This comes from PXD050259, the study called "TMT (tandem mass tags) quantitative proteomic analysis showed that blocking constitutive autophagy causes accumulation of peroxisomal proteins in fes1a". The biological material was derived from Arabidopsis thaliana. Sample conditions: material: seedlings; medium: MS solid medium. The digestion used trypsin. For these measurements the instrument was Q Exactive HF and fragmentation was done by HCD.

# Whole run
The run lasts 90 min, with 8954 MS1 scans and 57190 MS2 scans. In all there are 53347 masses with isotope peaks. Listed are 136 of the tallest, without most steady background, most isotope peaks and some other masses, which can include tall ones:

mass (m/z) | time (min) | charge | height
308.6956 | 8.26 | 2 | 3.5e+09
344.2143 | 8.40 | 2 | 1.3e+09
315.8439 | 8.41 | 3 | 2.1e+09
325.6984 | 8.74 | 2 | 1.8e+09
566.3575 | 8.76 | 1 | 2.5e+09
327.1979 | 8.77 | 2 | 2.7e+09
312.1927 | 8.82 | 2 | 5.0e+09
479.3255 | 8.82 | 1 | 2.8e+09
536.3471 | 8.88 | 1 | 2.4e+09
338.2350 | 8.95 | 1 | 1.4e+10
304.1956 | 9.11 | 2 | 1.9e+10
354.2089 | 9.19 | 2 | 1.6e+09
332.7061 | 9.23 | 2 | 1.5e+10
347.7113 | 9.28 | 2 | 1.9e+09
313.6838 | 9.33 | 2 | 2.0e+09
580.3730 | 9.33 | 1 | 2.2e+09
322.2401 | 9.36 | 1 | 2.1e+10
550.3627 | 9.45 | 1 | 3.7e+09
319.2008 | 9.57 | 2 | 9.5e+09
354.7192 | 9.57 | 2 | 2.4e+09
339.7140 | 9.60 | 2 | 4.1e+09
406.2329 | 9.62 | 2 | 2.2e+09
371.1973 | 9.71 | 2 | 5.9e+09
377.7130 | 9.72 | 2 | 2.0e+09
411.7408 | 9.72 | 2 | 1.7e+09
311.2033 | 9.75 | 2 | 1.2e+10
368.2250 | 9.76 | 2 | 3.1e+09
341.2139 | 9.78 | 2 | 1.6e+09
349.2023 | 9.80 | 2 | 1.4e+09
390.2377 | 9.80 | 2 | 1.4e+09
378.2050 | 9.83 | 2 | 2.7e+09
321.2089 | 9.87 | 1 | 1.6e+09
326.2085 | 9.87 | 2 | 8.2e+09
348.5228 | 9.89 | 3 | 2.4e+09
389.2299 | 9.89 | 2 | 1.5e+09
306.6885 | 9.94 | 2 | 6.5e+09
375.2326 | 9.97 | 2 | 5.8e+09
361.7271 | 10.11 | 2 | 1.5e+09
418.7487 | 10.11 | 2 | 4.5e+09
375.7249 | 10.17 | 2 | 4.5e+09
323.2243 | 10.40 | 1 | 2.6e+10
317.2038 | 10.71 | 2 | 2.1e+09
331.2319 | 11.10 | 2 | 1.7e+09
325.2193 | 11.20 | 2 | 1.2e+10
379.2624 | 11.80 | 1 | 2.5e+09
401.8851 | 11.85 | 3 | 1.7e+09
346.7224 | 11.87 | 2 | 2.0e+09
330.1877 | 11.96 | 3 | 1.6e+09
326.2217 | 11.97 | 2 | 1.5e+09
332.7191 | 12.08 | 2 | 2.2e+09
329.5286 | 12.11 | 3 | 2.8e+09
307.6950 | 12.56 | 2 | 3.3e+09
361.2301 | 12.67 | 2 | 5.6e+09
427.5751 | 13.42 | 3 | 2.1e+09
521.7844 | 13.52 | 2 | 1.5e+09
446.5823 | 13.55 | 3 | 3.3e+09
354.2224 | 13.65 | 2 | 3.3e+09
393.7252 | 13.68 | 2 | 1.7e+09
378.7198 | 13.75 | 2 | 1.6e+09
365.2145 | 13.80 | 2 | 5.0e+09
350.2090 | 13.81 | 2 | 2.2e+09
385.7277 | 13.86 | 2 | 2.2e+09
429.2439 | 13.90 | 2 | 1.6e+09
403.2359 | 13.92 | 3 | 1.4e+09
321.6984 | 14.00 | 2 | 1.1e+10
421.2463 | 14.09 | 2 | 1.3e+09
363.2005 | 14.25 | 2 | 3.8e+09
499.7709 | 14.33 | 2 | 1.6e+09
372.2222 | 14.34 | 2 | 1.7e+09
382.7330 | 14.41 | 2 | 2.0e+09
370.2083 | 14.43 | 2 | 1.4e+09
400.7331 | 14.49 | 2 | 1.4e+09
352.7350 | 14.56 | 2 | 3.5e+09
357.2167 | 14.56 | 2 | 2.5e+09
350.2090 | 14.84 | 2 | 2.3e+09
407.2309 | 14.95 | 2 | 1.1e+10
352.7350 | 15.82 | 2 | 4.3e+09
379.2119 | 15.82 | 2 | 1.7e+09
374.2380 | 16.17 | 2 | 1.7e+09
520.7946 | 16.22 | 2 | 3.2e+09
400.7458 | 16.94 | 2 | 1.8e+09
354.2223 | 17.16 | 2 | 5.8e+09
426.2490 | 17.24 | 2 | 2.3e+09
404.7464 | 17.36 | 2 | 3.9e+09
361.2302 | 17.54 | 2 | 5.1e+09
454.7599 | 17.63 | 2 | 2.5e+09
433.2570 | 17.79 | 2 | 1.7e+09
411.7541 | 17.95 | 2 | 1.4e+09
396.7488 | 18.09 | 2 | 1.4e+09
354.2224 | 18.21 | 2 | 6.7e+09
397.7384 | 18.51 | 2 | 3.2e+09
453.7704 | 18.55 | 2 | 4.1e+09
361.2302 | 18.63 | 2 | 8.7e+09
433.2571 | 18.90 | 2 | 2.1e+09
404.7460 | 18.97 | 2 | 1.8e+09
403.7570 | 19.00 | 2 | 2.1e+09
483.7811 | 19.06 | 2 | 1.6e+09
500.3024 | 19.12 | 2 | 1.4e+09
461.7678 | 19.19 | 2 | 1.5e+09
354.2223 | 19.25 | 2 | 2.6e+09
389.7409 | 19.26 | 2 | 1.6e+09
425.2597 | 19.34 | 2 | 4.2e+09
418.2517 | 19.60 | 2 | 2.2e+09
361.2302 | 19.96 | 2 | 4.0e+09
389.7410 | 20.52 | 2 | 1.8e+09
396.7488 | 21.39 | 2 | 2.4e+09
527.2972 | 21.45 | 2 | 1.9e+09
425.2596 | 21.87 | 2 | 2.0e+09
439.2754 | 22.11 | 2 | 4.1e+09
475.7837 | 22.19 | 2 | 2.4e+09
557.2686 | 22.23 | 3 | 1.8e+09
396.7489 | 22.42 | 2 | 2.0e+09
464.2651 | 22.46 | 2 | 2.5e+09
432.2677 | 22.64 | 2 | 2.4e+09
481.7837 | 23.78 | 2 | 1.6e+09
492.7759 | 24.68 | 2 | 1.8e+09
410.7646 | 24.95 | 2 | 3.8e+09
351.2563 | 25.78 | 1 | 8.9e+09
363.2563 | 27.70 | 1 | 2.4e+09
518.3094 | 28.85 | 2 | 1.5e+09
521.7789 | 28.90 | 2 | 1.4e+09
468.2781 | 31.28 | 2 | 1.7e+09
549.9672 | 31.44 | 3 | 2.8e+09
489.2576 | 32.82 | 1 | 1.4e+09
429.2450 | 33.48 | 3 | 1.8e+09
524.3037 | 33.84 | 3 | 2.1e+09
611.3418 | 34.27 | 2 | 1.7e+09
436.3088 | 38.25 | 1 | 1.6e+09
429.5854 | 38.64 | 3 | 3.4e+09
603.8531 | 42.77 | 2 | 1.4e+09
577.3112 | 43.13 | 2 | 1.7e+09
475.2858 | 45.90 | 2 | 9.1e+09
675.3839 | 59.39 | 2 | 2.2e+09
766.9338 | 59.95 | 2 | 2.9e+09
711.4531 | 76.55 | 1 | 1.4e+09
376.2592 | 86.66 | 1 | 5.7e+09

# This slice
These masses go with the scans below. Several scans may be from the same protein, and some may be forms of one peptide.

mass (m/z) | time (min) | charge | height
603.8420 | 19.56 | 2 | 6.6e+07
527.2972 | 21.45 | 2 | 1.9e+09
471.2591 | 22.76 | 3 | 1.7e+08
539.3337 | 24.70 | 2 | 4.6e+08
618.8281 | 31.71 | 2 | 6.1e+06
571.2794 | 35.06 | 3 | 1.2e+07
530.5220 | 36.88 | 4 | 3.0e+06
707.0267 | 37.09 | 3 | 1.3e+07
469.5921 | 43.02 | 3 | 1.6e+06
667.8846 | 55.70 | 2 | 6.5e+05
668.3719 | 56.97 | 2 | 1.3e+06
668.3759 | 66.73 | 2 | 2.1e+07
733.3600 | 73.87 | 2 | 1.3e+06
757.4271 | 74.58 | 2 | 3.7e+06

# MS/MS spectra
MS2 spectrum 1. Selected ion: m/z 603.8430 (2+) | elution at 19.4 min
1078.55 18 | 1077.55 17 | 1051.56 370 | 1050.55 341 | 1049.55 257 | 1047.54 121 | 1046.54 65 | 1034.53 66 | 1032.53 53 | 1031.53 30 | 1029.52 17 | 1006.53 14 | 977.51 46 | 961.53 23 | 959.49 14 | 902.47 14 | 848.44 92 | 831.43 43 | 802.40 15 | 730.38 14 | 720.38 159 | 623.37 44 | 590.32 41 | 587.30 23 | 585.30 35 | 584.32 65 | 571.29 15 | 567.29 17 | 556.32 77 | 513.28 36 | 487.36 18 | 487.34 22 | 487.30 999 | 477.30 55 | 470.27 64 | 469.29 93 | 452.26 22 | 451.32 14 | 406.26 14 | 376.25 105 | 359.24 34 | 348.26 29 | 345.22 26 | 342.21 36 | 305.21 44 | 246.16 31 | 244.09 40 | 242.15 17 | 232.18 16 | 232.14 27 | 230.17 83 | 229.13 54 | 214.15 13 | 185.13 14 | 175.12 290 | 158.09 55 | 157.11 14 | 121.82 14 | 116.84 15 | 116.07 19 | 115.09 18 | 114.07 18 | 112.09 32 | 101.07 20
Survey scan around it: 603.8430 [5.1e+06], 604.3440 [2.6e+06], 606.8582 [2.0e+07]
Peptide call: [TMTpro]-ATQN[Deamidated]QLAR, probability 0.99
Annotated peaks: y1 = 175.12 | y2 = 246.16 | y3 = 359.24 | y4 = 487.30 | y6 = 730.38 | y7 = 831.43 | b1 = 376.25 | b2 = 477.30 | b4 = 720.38 | b5 = 848.44 | b6 = 961.53 | y1-H2O = 157.11 | y1-NH3 = 158.09 | y2-NH3 = 229.13 | y3-NH3 = 342.21 | y4-H2O = 469.29 | y4-NH3 = 470.27 | y5-NH3 = 585.30 | a1 = 348.26 | int(LA) = 185.13 | int(QL-CO) = 214.15 | int(QL) = 242.15 | int(QN[Deamidated]) = 244.09 | imm(Q) = 101.07 | imm(R-NH3) = 112.09 | intact tag = 305.21

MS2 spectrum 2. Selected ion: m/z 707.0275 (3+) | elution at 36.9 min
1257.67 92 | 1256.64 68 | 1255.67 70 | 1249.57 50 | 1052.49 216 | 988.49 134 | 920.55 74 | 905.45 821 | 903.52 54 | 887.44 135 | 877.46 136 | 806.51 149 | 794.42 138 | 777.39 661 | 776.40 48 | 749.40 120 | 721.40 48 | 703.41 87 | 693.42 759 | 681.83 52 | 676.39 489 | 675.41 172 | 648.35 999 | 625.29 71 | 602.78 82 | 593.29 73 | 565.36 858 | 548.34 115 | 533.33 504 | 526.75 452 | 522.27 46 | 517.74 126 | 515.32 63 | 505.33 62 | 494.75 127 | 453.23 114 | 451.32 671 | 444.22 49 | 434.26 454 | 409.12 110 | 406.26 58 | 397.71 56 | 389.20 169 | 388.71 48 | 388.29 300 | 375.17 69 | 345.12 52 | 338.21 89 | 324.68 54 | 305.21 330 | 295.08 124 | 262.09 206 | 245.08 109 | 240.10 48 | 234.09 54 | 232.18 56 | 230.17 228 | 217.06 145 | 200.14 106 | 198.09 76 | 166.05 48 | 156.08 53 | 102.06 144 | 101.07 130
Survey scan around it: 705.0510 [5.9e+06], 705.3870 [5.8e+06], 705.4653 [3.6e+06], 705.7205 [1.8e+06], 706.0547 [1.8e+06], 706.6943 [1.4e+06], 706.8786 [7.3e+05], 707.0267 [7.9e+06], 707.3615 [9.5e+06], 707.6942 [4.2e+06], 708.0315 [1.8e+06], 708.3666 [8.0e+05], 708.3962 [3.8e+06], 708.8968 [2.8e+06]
Peptide call: [TMTpro]-EVDEQM[Oxidation]M[Oxidation]NIQNK[TMTpro], probability 0.99
Annotated peaks: y1 = 451.32 | y2 = 565.36 | y3 = 693.42 | y4 = 806.51 | y5 = 920.55 | b1 = 434.26 | b2 = 533.33 | b3 = 648.35 | b4 = 777.39 | b5 = 905.45 | b6 = 1052.49 | y2-NH3 = 548.34 | y3-H2O = 675.41 | y3-NH3 = 676.39 | y5-NH3 = 903.52 | b2-H2O = 515.32 | b5-H2O = 887.44 | b6-CH4SO = 988.49 | b8-CH4SO = 1249.57 | a1 = 406.26 | a2 = 505.33 | a4 = 749.40 | a5 = 877.46 | int(M[Oxidation]N-CO) = 234.09 | int(DE) = 245.08 | int(M[Oxidation]N) = 262.09 | int(M[Oxidation]M[Oxidation]) = 295.08 | int(M[Oxidation]NI) = 375.17 | int(M[Oxidation]M[Oxidation]N) = 409.12 | imm(Q) = 101.07 | imm(E) = 102.06 | intact tag = 305.21

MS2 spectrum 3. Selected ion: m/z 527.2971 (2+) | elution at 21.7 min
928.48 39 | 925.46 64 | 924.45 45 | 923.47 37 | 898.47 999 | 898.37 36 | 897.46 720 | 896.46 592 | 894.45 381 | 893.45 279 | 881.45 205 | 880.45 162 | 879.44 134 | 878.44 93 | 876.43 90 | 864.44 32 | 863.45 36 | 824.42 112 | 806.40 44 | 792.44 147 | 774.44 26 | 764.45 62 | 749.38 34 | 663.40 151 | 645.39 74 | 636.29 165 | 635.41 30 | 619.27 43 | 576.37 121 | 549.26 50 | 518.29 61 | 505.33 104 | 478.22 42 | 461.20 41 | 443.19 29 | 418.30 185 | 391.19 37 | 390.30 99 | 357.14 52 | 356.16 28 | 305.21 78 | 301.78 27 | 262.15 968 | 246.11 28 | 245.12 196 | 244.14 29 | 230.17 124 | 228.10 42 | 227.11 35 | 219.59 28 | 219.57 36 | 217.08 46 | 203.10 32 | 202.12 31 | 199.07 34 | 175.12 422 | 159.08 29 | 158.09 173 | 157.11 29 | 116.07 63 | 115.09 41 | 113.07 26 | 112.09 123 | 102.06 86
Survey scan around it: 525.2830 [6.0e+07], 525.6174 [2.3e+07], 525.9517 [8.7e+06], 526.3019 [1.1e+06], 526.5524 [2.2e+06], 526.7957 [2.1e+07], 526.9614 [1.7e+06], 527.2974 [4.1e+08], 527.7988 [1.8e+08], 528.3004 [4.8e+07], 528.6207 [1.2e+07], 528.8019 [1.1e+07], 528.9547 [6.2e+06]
Peptide call: [TMTpro]-ISASESR, probability 0.99
Annotated peaks: y1 = 175.12 | y2 = 262.15 | y3 = 391.19 | y4 = 478.22 | y5 = 549.26 | y6 = 636.29 | b1 = 418.30 | b2 = 505.33 | b3 = 576.37 | b4 = 663.40 | b5 = 792.44 | y1-H2O = 157.11 | y1-NH3 = 158.09 | y2-H2O = 244.14 | y2-NH3 = 245.12 | y4-NH3 = 461.20 | y6-NH3 = 619.27 | b4-H2O = 645.39 | b5-H2O = 774.44 | a1 = 390.30 | a4 = 635.41 | a5 = 764.45 | parent-H2O^2 = 518.29 | int(SAS-H2O) = 228.10 | int(SAS) = 246.11 | imm(E) = 102.06 | imm(R-NH3) = 112.09 | intact tag = 305.21

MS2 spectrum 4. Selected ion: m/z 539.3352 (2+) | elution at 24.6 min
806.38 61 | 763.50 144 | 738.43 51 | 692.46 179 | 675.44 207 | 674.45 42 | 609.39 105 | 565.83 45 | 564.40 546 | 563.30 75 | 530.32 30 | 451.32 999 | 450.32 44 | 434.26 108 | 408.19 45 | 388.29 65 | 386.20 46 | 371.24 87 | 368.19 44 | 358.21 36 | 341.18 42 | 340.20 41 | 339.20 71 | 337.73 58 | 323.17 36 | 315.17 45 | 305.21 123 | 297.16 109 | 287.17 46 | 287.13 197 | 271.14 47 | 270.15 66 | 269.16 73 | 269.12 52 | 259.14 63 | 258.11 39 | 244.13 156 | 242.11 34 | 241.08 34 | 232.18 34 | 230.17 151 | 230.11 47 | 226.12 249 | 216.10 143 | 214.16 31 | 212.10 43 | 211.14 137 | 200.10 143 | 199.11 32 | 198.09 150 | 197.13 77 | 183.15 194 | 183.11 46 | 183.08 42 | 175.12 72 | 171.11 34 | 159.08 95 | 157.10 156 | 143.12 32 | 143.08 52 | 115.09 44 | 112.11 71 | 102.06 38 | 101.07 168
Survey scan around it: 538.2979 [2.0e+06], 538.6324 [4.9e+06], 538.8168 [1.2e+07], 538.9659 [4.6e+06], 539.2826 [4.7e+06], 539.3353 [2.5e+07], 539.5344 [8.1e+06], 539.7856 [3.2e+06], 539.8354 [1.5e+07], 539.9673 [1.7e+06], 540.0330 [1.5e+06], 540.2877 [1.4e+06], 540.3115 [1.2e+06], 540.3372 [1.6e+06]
Peptide call: VGSAAQIK[TMTpro], probability 0.50; alternatively VGSAAQLK[TMTpro], probability 0.50
Annotated peaks (top candidate): y1 = 451.32 | y2 = 564.40 | y3 = 692.46 | y4 = 763.50 | b2 = 157.10 | b3 = 244.13 | b4 = 315.17 | b5 = 386.20 | y3-H2O = 674.45 | y3-NH3 = 675.44 | b3-H2O = 226.12 | b4-H2O = 297.16 | b5-H2O = 368.19 | a4 = 287.17 | a5 = 358.21 | int(AA-CO) = 115.09 | int(AA) = 143.08 | int(SA) = 159.08 | int(GSA-H2O) = 198.09 | int(AQ) = 200.10 | int(SAA-H2O) = 212.10 | int(GSA) = 216.10 | int(SAA) = 230.11 | int(AAQ) = 271.14 | int(GSAA) = 287.13 | imm(Q) = 101.07 | intact tag = 305.21

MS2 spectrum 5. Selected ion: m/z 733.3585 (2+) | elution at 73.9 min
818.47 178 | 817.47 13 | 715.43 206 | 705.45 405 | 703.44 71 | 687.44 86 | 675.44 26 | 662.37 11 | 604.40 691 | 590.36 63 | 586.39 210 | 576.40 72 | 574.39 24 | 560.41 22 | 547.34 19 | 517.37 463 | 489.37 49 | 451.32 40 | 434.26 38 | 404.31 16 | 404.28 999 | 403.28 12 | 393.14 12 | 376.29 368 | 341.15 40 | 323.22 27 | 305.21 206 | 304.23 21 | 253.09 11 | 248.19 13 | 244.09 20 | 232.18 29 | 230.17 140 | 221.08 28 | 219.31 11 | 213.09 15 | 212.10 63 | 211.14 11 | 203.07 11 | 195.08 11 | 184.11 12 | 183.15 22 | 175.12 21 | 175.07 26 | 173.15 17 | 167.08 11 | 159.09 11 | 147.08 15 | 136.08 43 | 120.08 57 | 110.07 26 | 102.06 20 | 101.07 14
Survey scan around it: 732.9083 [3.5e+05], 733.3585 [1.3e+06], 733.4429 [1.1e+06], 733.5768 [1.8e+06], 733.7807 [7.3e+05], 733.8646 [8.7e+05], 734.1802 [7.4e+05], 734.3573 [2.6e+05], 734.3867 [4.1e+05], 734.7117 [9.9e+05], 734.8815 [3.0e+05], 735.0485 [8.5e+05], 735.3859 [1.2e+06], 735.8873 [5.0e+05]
Peptide call: [TMTpro]-VWLDPNESSD, probability 0.98
Annotated peaks: y2 = 221.08 | b1 = 404.28 | b2 = 590.36 | b4 = 818.47 | y2-H2O = 203.07 | a1 = 376.29 | int(PNE) = 341.15 | imm(E) = 102.06 | imm(W) = 159.09 | intact tag = 305.21

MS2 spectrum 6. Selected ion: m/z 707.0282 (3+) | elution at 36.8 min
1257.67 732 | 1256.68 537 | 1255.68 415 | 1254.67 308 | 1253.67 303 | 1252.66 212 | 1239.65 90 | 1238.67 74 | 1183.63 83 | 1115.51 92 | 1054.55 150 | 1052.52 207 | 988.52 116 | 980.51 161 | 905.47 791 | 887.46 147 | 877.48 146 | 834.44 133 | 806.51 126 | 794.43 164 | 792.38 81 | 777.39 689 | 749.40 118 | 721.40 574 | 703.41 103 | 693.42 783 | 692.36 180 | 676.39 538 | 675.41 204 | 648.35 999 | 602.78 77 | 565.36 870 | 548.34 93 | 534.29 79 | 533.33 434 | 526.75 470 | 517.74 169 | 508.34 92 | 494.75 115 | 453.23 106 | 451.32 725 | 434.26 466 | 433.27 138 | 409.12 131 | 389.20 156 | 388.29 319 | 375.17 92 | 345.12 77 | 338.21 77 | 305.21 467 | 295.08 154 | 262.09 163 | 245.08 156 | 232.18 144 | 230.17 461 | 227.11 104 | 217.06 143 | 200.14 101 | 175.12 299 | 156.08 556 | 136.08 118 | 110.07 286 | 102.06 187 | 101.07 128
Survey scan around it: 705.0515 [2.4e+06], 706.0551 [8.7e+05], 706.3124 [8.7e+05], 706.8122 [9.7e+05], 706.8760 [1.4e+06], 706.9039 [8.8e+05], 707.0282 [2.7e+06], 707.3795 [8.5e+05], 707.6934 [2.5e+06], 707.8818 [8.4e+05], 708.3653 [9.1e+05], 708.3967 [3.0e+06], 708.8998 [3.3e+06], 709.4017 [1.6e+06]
The same precursor as scan 2 and at about the same time. Recurring here: that scan's b1, b2, b3, b4, y1, y2, y3 and y4.
Peptide call: [TMTpro]-EVDEQM[Oxidation]M[Oxidation]NIQNK[TMTpro], probability 0.99
Annotated peaks: y1 = 451.32 | y2 = 565.36 | y3 = 693.42 | y4 = 806.51 | b1 = 434.26 | b2 = 533.33 | b3 = 648.35 | b4 = 777.39 | y2-NH3 = 548.34 | y3-H2O = 675.41 | y3-NH3 = 676.39 | a4 = 749.40 | int(M[Oxidation]NI) = 375.17 | int(M[Oxidation]M[Oxidation]N) = 409.12 | imm(Q) = 101.07 | imm(E) = 102.06 | intact tag = 305.21

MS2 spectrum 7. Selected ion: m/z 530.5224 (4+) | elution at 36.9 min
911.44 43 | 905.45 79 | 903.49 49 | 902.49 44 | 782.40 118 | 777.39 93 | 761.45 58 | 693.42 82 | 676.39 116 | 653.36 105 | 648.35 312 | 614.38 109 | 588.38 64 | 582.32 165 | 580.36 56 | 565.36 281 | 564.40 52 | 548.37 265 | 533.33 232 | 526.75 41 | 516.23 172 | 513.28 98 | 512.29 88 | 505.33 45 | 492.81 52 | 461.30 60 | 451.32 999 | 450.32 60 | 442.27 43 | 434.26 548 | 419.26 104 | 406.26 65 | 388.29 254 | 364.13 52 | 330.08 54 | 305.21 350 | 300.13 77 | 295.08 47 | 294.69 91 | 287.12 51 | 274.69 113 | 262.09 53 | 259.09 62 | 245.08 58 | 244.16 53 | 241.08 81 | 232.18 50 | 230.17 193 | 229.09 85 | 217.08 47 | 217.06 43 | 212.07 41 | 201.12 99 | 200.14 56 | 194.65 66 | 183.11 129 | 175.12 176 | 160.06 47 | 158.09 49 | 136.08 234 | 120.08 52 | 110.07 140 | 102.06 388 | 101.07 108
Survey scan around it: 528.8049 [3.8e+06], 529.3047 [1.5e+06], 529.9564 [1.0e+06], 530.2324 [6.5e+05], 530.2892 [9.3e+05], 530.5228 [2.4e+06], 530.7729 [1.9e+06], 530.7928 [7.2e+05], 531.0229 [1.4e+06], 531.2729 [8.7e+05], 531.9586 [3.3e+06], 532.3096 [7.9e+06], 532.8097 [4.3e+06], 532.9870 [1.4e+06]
Same neutral mass as scan 2, in a different charge state and at about the same time. Recurring here: that scan's b1, b2, b3, b4, b5, y1, y2 and y3.
Peptide call: [TMTpro]-EVDEQM[Oxidation]M[Oxidation]NIQNK[TMTpro], probability 0.99
Annotated peaks: y1 = 451.32 | y2 = 565.36 | y3 = 693.42 | b1 = 434.26 | b2 = 533.33 | b3 = 648.35 | b4 = 777.39 | b5 = 905.45 | y3-NH3 = 676.39 | a1 = 406.26 | a2 = 505.33 | imm(Q) = 101.07 | imm(E) = 102.06 | intact tag = 305.21

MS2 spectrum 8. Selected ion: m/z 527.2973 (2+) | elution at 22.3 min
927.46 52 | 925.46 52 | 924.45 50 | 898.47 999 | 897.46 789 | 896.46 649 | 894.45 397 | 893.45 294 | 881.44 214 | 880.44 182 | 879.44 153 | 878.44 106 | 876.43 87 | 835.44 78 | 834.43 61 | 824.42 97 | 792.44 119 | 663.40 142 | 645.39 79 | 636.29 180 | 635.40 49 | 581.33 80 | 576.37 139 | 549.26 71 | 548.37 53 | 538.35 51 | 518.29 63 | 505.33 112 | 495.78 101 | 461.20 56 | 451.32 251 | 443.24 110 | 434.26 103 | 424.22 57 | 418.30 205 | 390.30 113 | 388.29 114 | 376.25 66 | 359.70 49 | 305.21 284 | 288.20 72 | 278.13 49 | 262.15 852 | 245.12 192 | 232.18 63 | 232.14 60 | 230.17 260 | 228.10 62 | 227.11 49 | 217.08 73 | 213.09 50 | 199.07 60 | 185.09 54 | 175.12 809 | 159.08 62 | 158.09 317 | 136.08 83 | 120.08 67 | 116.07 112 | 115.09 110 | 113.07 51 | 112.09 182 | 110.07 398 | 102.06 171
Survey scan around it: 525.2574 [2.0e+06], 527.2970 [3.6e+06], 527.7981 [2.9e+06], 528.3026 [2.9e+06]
The same precursor as scan 3. Recurring here: that scan's b2, b3, b4, b5, y1, y2, y5 and y6.
Peptide call: [TMTpro]-ISASESR, probability 0.99
Annotated peaks: y1 = 175.12 | y2 = 262.15 | y5 = 549.26 | y6 = 636.29 | b1 = 418.30 | b2 = 505.33 | b3 = 576.37 | b4 = 663.40 | b5 = 792.44 | y1-NH3 = 158.09 | y2-NH3 = 245.12 | y4-NH3 = 461.20 | b4-H2O = 645.39 | a1 = 390.30 | a3 = 548.37 | a4 = 635.40 | parent-H2O^2 = 518.29 | imm(E) = 102.06 | imm(R-NH3) = 112.09 | intact tag = 305.21

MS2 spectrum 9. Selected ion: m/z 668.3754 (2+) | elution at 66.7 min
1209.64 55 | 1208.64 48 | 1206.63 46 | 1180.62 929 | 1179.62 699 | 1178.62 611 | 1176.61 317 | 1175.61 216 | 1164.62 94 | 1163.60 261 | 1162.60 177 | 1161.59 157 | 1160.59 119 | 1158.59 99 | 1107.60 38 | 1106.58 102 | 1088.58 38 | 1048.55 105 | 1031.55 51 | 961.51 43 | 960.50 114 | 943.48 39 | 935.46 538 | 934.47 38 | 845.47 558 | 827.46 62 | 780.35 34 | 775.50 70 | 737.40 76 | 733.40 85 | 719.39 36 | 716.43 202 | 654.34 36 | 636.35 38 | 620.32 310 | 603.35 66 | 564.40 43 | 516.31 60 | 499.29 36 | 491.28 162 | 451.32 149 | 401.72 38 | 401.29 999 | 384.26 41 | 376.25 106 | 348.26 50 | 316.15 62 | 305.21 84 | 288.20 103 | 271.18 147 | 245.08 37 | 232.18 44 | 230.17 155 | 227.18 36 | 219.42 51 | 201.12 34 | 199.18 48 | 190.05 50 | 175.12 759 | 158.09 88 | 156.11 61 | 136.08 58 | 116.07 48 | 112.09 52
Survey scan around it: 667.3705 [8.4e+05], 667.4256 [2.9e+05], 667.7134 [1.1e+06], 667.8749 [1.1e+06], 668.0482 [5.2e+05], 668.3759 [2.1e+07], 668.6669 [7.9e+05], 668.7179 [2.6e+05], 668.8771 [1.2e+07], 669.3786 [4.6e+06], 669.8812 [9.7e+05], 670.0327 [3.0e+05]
Peptide call: [TMTpro]-ADEISN[Deamidated]IIR, probability 0.99
Annotated peaks: y1 = 175.12 | y2 = 288.20 | y3 = 401.29 | y4 = 516.31 | y5 = 603.35 | y6 = 716.43 | y7 = 845.47 | y8 = 960.50 | b1 = 376.25 | b2 = 491.28 | b3 = 620.32 | b4 = 733.40 | b6 = 935.46 | b7 = 1048.55 | y1-NH3 = 158.09 | y2-NH3 = 271.18 | y3-NH3 = 384.26 | y4-NH3 = 499.29 | y7-H2O = 827.46 | a1 = 348.26 | int(II-CO) = 199.18 | int(IS) = 201.12 | int(II) = 227.18 | int(DE) = 245.08 | int(ISN[Deamidated]) = 316.15 | imm(R-NH3) = 112.09 | intact tag = 305.21

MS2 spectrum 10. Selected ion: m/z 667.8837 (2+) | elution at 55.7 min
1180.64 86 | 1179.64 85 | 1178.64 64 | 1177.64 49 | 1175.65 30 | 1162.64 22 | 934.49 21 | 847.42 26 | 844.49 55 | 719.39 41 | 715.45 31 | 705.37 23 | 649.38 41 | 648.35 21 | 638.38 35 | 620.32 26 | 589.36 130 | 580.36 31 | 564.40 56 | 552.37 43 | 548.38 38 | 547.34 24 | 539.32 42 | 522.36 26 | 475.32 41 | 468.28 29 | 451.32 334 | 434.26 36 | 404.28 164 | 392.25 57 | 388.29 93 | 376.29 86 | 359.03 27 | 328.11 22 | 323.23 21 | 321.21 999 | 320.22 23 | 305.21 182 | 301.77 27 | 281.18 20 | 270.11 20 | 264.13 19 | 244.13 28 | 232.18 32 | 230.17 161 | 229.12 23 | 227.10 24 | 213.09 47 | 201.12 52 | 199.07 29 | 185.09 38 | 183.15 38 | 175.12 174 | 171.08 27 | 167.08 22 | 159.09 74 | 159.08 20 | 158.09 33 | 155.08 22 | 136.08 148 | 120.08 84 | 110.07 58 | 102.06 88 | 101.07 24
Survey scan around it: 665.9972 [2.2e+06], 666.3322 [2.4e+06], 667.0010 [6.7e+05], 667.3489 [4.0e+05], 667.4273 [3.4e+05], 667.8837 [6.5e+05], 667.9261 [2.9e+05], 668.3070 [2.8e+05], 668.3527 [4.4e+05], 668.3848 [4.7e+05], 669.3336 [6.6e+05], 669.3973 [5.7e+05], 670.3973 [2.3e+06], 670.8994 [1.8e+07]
Compared with scan 9, the neutral mass is about 0.98 Da lighter. Recurring here: scan 9's b3 and y1. Shifted by that mass: that scan's b6 to 934.49, y6 to 715.45, y7 to 844.49.
Peptide call: [TMTpro]-ADEISNIIR, probability 0.90
Annotated peaks: y1 = 175.12 | y6 = 715.45 | y7 = 844.49 | b3 = 620.32 | b6 = 934.49 | y1-NH3 = 158.09 | imm(E) = 102.06 | intact tag = 305.21

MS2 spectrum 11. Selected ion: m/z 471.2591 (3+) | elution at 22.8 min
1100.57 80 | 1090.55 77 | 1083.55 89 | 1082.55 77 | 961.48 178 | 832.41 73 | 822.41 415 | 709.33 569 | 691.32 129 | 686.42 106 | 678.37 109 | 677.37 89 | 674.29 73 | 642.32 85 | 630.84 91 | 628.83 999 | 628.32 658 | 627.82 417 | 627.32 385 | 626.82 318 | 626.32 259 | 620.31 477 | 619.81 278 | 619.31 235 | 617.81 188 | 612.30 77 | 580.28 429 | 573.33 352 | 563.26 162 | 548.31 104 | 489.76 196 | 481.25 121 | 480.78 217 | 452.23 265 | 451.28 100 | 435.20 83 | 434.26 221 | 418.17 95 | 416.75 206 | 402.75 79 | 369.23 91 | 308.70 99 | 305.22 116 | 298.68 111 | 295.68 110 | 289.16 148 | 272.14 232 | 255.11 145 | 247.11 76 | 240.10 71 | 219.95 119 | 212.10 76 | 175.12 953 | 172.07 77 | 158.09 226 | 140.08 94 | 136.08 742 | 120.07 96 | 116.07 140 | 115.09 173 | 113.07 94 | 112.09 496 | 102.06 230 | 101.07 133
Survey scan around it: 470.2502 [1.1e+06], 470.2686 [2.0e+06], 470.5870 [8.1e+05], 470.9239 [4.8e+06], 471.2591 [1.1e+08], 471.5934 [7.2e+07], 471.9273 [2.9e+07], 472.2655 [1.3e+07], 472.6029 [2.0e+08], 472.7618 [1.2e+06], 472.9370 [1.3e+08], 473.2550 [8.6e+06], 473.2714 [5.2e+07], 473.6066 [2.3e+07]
Peptide call: [TMTpro]-ERIEQYNR, probability 0.99
Annotated peaks: y1 = 175.12 | y2 = 289.16 | y3 = 452.23 | y4 = 580.28 | y5 = 709.33 | y6 = 822.41 | y7^2 = 489.76 | b1 = 434.26 | b2^2 = 295.68 | b4^2 = 416.75 | b5^2 = 480.78 | y1-NH3 = 158.09 | y2-NH3 = 272.14 | y3-NH3 = 435.20 | y4-NH3 = 563.26 | y5-H2O = 691.32 | y7-NH3 = 961.48 | y7-NH3^2 = 481.25 | b2-NH3 = 573.33 | b3-NH3 = 686.42 | imm(Q) = 101.07 | imm(E) = 102.06 | imm(R-NH3) = 112.09 | imm(Y) = 136.08 | intact tag = 305.22

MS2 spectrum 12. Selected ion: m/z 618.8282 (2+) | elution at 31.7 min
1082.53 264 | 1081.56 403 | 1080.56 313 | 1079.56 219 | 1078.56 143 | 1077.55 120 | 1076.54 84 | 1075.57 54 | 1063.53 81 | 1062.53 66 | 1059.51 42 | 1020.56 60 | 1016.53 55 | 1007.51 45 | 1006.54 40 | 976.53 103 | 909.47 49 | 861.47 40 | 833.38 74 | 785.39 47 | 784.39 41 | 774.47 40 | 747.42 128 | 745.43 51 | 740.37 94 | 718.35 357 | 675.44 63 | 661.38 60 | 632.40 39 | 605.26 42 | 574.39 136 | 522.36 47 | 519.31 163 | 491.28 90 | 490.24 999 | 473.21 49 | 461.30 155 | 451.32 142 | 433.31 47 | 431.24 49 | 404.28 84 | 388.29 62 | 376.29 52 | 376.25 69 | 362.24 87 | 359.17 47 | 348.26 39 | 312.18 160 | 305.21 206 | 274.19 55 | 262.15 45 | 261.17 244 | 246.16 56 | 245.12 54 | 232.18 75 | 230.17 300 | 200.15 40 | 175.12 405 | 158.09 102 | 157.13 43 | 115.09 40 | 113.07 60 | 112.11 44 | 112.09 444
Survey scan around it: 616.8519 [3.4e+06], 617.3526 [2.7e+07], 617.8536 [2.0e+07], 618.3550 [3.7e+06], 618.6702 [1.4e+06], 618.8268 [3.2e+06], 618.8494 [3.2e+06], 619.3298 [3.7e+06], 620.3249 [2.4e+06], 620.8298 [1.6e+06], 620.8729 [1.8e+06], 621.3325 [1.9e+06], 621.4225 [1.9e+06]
Peptide call: [TMTpro]-VDIDGGNSR, probability 0.99
Annotated peaks: y1 = 175.12 | y2 = 262.15 | y5 = 490.24 | y6 = 605.26 | y7 = 718.35 | y8 = 833.38 | b1 = 404.28 | b2 = 519.31 | b3 = 632.40 | b4 = 747.42 | b6 = 861.47 | y1-NH3 = 158.09 | y2-NH3 = 245.12 | y3-NH3 = 359.17 | y5-NH3 = 473.21 | a1 = 376.29 | imm(R-NH3) = 112.09 | intact tag = 305.21

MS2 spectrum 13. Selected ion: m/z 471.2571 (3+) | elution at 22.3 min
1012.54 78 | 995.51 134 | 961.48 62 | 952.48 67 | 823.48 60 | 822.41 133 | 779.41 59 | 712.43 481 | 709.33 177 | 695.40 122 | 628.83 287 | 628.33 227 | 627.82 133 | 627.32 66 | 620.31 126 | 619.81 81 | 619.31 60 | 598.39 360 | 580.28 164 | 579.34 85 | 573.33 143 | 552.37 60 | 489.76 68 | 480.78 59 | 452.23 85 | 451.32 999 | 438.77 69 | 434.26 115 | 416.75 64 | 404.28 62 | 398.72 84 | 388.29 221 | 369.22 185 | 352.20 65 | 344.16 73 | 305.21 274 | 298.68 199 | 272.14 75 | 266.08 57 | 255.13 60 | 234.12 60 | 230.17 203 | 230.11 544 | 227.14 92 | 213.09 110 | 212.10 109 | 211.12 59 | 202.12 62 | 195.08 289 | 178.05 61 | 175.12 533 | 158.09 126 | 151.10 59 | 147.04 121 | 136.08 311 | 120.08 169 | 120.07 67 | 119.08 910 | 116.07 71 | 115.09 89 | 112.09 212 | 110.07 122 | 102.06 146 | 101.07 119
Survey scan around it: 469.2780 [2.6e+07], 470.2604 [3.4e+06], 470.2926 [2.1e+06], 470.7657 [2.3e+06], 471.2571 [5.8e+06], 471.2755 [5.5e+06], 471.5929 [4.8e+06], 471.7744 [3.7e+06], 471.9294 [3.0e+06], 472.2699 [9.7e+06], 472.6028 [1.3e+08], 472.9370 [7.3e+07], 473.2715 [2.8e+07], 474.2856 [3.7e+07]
The same precursor as scan 11. The peaks in common include that scan's b4^2, b5^2, y1, y3, y4, y5, y6 and y7^2.
Peptide call: [TMTpro]-ERIEQYNR, probability 0.99
Annotated peaks: y1 = 175.12 | y3 = 452.23 | y4 = 580.28 | y5 = 709.33 | y6 = 822.41 | y7^2 = 489.76 | b1 = 434.26 | b4^2 = 416.75 | b5^2 = 480.78 | y1-NH3 = 158.09 | y2-NH3 = 272.14 | y7-NH3 = 961.48 | b2-NH3 = 573.33 | imm(Q) = 101.07 | imm(E) = 102.06 | imm(R-NH3) = 112.09 | imm(Y) = 136.08 | intact tag = 305.21

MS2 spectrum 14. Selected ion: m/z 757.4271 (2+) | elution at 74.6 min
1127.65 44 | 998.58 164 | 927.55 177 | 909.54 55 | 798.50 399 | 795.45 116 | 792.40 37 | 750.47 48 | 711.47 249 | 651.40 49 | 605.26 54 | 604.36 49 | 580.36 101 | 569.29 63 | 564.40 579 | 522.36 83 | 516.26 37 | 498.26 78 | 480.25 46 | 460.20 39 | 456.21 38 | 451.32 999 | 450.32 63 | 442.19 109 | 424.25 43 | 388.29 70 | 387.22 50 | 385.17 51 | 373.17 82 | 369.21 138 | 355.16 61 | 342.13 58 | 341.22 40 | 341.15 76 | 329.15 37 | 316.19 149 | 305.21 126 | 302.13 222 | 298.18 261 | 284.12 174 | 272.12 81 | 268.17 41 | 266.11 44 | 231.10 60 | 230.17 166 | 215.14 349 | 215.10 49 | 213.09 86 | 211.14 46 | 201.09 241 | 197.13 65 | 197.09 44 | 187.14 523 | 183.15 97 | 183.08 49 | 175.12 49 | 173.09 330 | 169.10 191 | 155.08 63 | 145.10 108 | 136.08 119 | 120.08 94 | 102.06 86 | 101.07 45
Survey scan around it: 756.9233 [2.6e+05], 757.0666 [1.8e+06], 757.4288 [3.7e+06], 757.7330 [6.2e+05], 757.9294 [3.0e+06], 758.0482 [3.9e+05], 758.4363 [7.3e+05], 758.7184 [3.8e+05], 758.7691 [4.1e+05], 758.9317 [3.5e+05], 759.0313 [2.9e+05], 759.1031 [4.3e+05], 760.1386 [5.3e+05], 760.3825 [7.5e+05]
Peptide call: TLTAEAESFLK[TMTpro], probability 0.99
Annotated peaks: y1 = 451.32 | y2 = 564.40 | y3 = 711.47 | y4 = 798.50 | y5 = 927.55 | y6 = 998.58 | b2 = 215.14 | b3 = 316.19 | b4 = 387.22 | b5 = 516.26 | y5-H2O = 909.54 | b2-H2O = 197.13 | b3-H2O = 298.18 | b4-H2O = 369.21 | b5-H2O = 498.26 | b6-H2O = 569.29 | a2 = 187.14 | int(TA-CO) = 145.10 | int(TA-H2O) = 155.08 | int(TA) = 173.09 | int(AE-H2O) = 183.08 | int(AE) = 201.09 | int(AEA) = 272.12 | int(TAE-H2O) = 284.12 | int(TAE) = 302.13 | int(TAEA) = 373.17 | imm(E) = 102.06 | imm(F) = 120.08 | intact tag = 305.21

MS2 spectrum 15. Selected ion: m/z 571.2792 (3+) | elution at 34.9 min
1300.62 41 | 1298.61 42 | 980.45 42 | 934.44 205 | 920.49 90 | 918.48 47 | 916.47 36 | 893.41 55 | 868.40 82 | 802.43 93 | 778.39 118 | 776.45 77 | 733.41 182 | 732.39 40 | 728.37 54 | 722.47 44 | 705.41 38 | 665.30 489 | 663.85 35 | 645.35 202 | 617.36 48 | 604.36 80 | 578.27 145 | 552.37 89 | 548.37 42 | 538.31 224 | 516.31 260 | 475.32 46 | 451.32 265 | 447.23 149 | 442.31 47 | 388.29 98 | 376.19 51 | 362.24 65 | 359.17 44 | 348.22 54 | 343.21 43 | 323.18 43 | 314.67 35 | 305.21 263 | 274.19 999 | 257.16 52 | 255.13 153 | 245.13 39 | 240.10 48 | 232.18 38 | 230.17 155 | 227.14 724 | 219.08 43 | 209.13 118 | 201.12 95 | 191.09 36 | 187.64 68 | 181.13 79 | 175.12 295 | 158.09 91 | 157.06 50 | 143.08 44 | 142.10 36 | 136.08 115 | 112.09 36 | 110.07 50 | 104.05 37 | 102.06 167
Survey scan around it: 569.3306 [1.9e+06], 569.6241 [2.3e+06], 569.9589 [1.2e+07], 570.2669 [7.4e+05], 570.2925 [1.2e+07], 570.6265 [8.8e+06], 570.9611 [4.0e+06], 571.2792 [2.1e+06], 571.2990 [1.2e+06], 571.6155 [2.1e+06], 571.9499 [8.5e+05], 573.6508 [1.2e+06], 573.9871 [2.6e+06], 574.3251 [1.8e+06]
Peptide call: [TMTpro]-PNESSDISMANSR, probability 0.99
Annotated peaks: y1 = 175.12 | y3 = 376.19 | y4 = 447.23 | y5 = 578.27 | y6 = 665.30 | y7 = 778.39 | y8 = 893.41 | y9 = 980.45 | b2 = 516.31 | b3 = 645.35 | b4 = 732.39 | b6 = 934.44 | y1-NH3 = 158.09 | y2-NH3 = 245.13 | y3-NH3 = 359.17 | a3 = 617.36 | imm(E) = 102.06 | imm(M) = 104.05 | imm(R-NH3) = 112.09 | intact tag = 305.21

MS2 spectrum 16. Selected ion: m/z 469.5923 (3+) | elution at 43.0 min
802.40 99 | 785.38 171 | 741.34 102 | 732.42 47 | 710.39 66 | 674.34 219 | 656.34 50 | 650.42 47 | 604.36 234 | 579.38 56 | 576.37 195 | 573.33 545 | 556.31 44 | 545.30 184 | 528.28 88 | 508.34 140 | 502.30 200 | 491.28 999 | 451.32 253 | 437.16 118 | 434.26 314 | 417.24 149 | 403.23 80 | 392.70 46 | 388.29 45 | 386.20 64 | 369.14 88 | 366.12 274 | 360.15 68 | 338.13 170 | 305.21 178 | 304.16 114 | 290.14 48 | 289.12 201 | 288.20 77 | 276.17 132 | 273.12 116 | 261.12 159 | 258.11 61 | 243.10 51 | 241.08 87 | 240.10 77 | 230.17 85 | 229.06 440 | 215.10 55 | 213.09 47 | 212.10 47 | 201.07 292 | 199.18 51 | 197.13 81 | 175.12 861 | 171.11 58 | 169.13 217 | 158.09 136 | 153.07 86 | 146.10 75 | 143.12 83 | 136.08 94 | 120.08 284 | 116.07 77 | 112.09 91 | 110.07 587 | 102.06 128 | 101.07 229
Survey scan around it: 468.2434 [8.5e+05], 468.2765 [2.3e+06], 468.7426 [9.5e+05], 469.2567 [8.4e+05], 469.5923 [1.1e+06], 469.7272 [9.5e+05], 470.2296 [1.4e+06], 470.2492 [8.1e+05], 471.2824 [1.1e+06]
Peptide call: [TMTpro]-EGIQEQLER selected as M+1, probability 0.99
Annotated peaks: y1 = 175.12 | y2 = 304.16 | y3 = 417.24 | y4 = 545.30 | y5 = 674.34 | y6 = 802.40 | b1 = 434.26 | b2 = 491.28 | b3 = 604.36 | b4 = 732.42 | y1-NH3 = 158.09 | y4-NH3 = 528.28 | y5-H2O = 656.34 | y6-NH3 = 785.38 | y6-H2O^2 = 392.70 | a3 = 576.37 | imm(Q) = 101.07 | imm(E) = 102.06 | imm(R-NH3) = 112.09 | intact tag = 305.21

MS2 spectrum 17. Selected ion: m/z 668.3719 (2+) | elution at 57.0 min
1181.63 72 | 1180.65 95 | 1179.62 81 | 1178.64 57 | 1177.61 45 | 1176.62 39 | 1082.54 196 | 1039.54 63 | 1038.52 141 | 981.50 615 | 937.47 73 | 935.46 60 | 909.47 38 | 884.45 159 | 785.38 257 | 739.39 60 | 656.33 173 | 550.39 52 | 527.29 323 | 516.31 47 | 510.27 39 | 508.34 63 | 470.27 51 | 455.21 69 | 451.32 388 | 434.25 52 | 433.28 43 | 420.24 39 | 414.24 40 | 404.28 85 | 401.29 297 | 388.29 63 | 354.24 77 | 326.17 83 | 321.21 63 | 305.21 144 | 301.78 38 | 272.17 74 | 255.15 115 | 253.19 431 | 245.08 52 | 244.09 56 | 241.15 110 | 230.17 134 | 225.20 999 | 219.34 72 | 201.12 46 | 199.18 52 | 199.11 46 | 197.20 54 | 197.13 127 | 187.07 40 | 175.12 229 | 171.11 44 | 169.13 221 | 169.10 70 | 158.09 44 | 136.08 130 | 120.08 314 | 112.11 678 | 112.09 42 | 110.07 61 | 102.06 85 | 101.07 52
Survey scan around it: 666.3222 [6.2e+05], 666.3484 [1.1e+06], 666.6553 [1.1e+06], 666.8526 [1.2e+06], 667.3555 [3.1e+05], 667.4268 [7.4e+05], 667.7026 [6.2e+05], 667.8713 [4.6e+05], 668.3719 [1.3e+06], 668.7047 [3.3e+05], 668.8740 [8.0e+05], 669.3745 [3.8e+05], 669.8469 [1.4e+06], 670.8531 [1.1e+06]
Peptide call: no peptide assigned

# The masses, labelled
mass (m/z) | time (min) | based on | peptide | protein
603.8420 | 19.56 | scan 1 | [TMTpro]-ATQN[Deamidated]QLAR | atpA
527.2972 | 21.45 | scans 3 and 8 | [TMTpro]-ISASESR | atpA
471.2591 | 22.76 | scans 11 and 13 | [TMTpro]-ERIEQYNR | atpA
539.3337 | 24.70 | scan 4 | VGSAAQIK[TMTpro] (I or L uncertain) | atpA
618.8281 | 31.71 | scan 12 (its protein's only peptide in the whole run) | [TMTpro]-VDIDGGNSR | RABG3B (rests on one peptide)
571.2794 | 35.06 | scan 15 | [TMTpro]-PNESSDISMANSR | RPL19A
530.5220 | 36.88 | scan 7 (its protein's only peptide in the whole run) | [TMTpro]-EVDEQM[Oxidation]M[Oxidation]NIQNK[TMTpro] | TUBB4 (rests on one peptide)
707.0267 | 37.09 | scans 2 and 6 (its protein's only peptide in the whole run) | [TMTpro]-EVDEQM[Oxidation]M[Oxidation]NIQNK[TMTpro] | TUBB4 (rests on one peptide)
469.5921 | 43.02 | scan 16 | [TMTpro]-EGIQEQLER selected as M+1 | atpA
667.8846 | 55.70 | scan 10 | [TMTpro]-ADEISNIIR | atpA
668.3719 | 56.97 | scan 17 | unassigned | -
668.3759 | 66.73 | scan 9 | [TMTpro]-ADEISN[Deamidated]IIR | atpA
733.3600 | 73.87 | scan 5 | [TMTpro]-VWLDPNESSD | RPL19A
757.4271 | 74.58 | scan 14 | TLTAEAESFLK[TMTpro] | atpA

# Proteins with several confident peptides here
- Scans 1, 3, 4, 8, 9, 10, 11, 13, 14 and 16: 7 peptides of ATP synthase subunit alpha, chloroplastic (atpA, P56757). These scans cover residues 6-22, 122-128, 367-374, 406-413 and 481-500 of its 507 residues.
- Scans 5 and 15: 2 peptides of Large ribosomal subunit protein eL19x (RPL19A, Q9SRX2). These scans cover residues 22-38 of its 214 residues.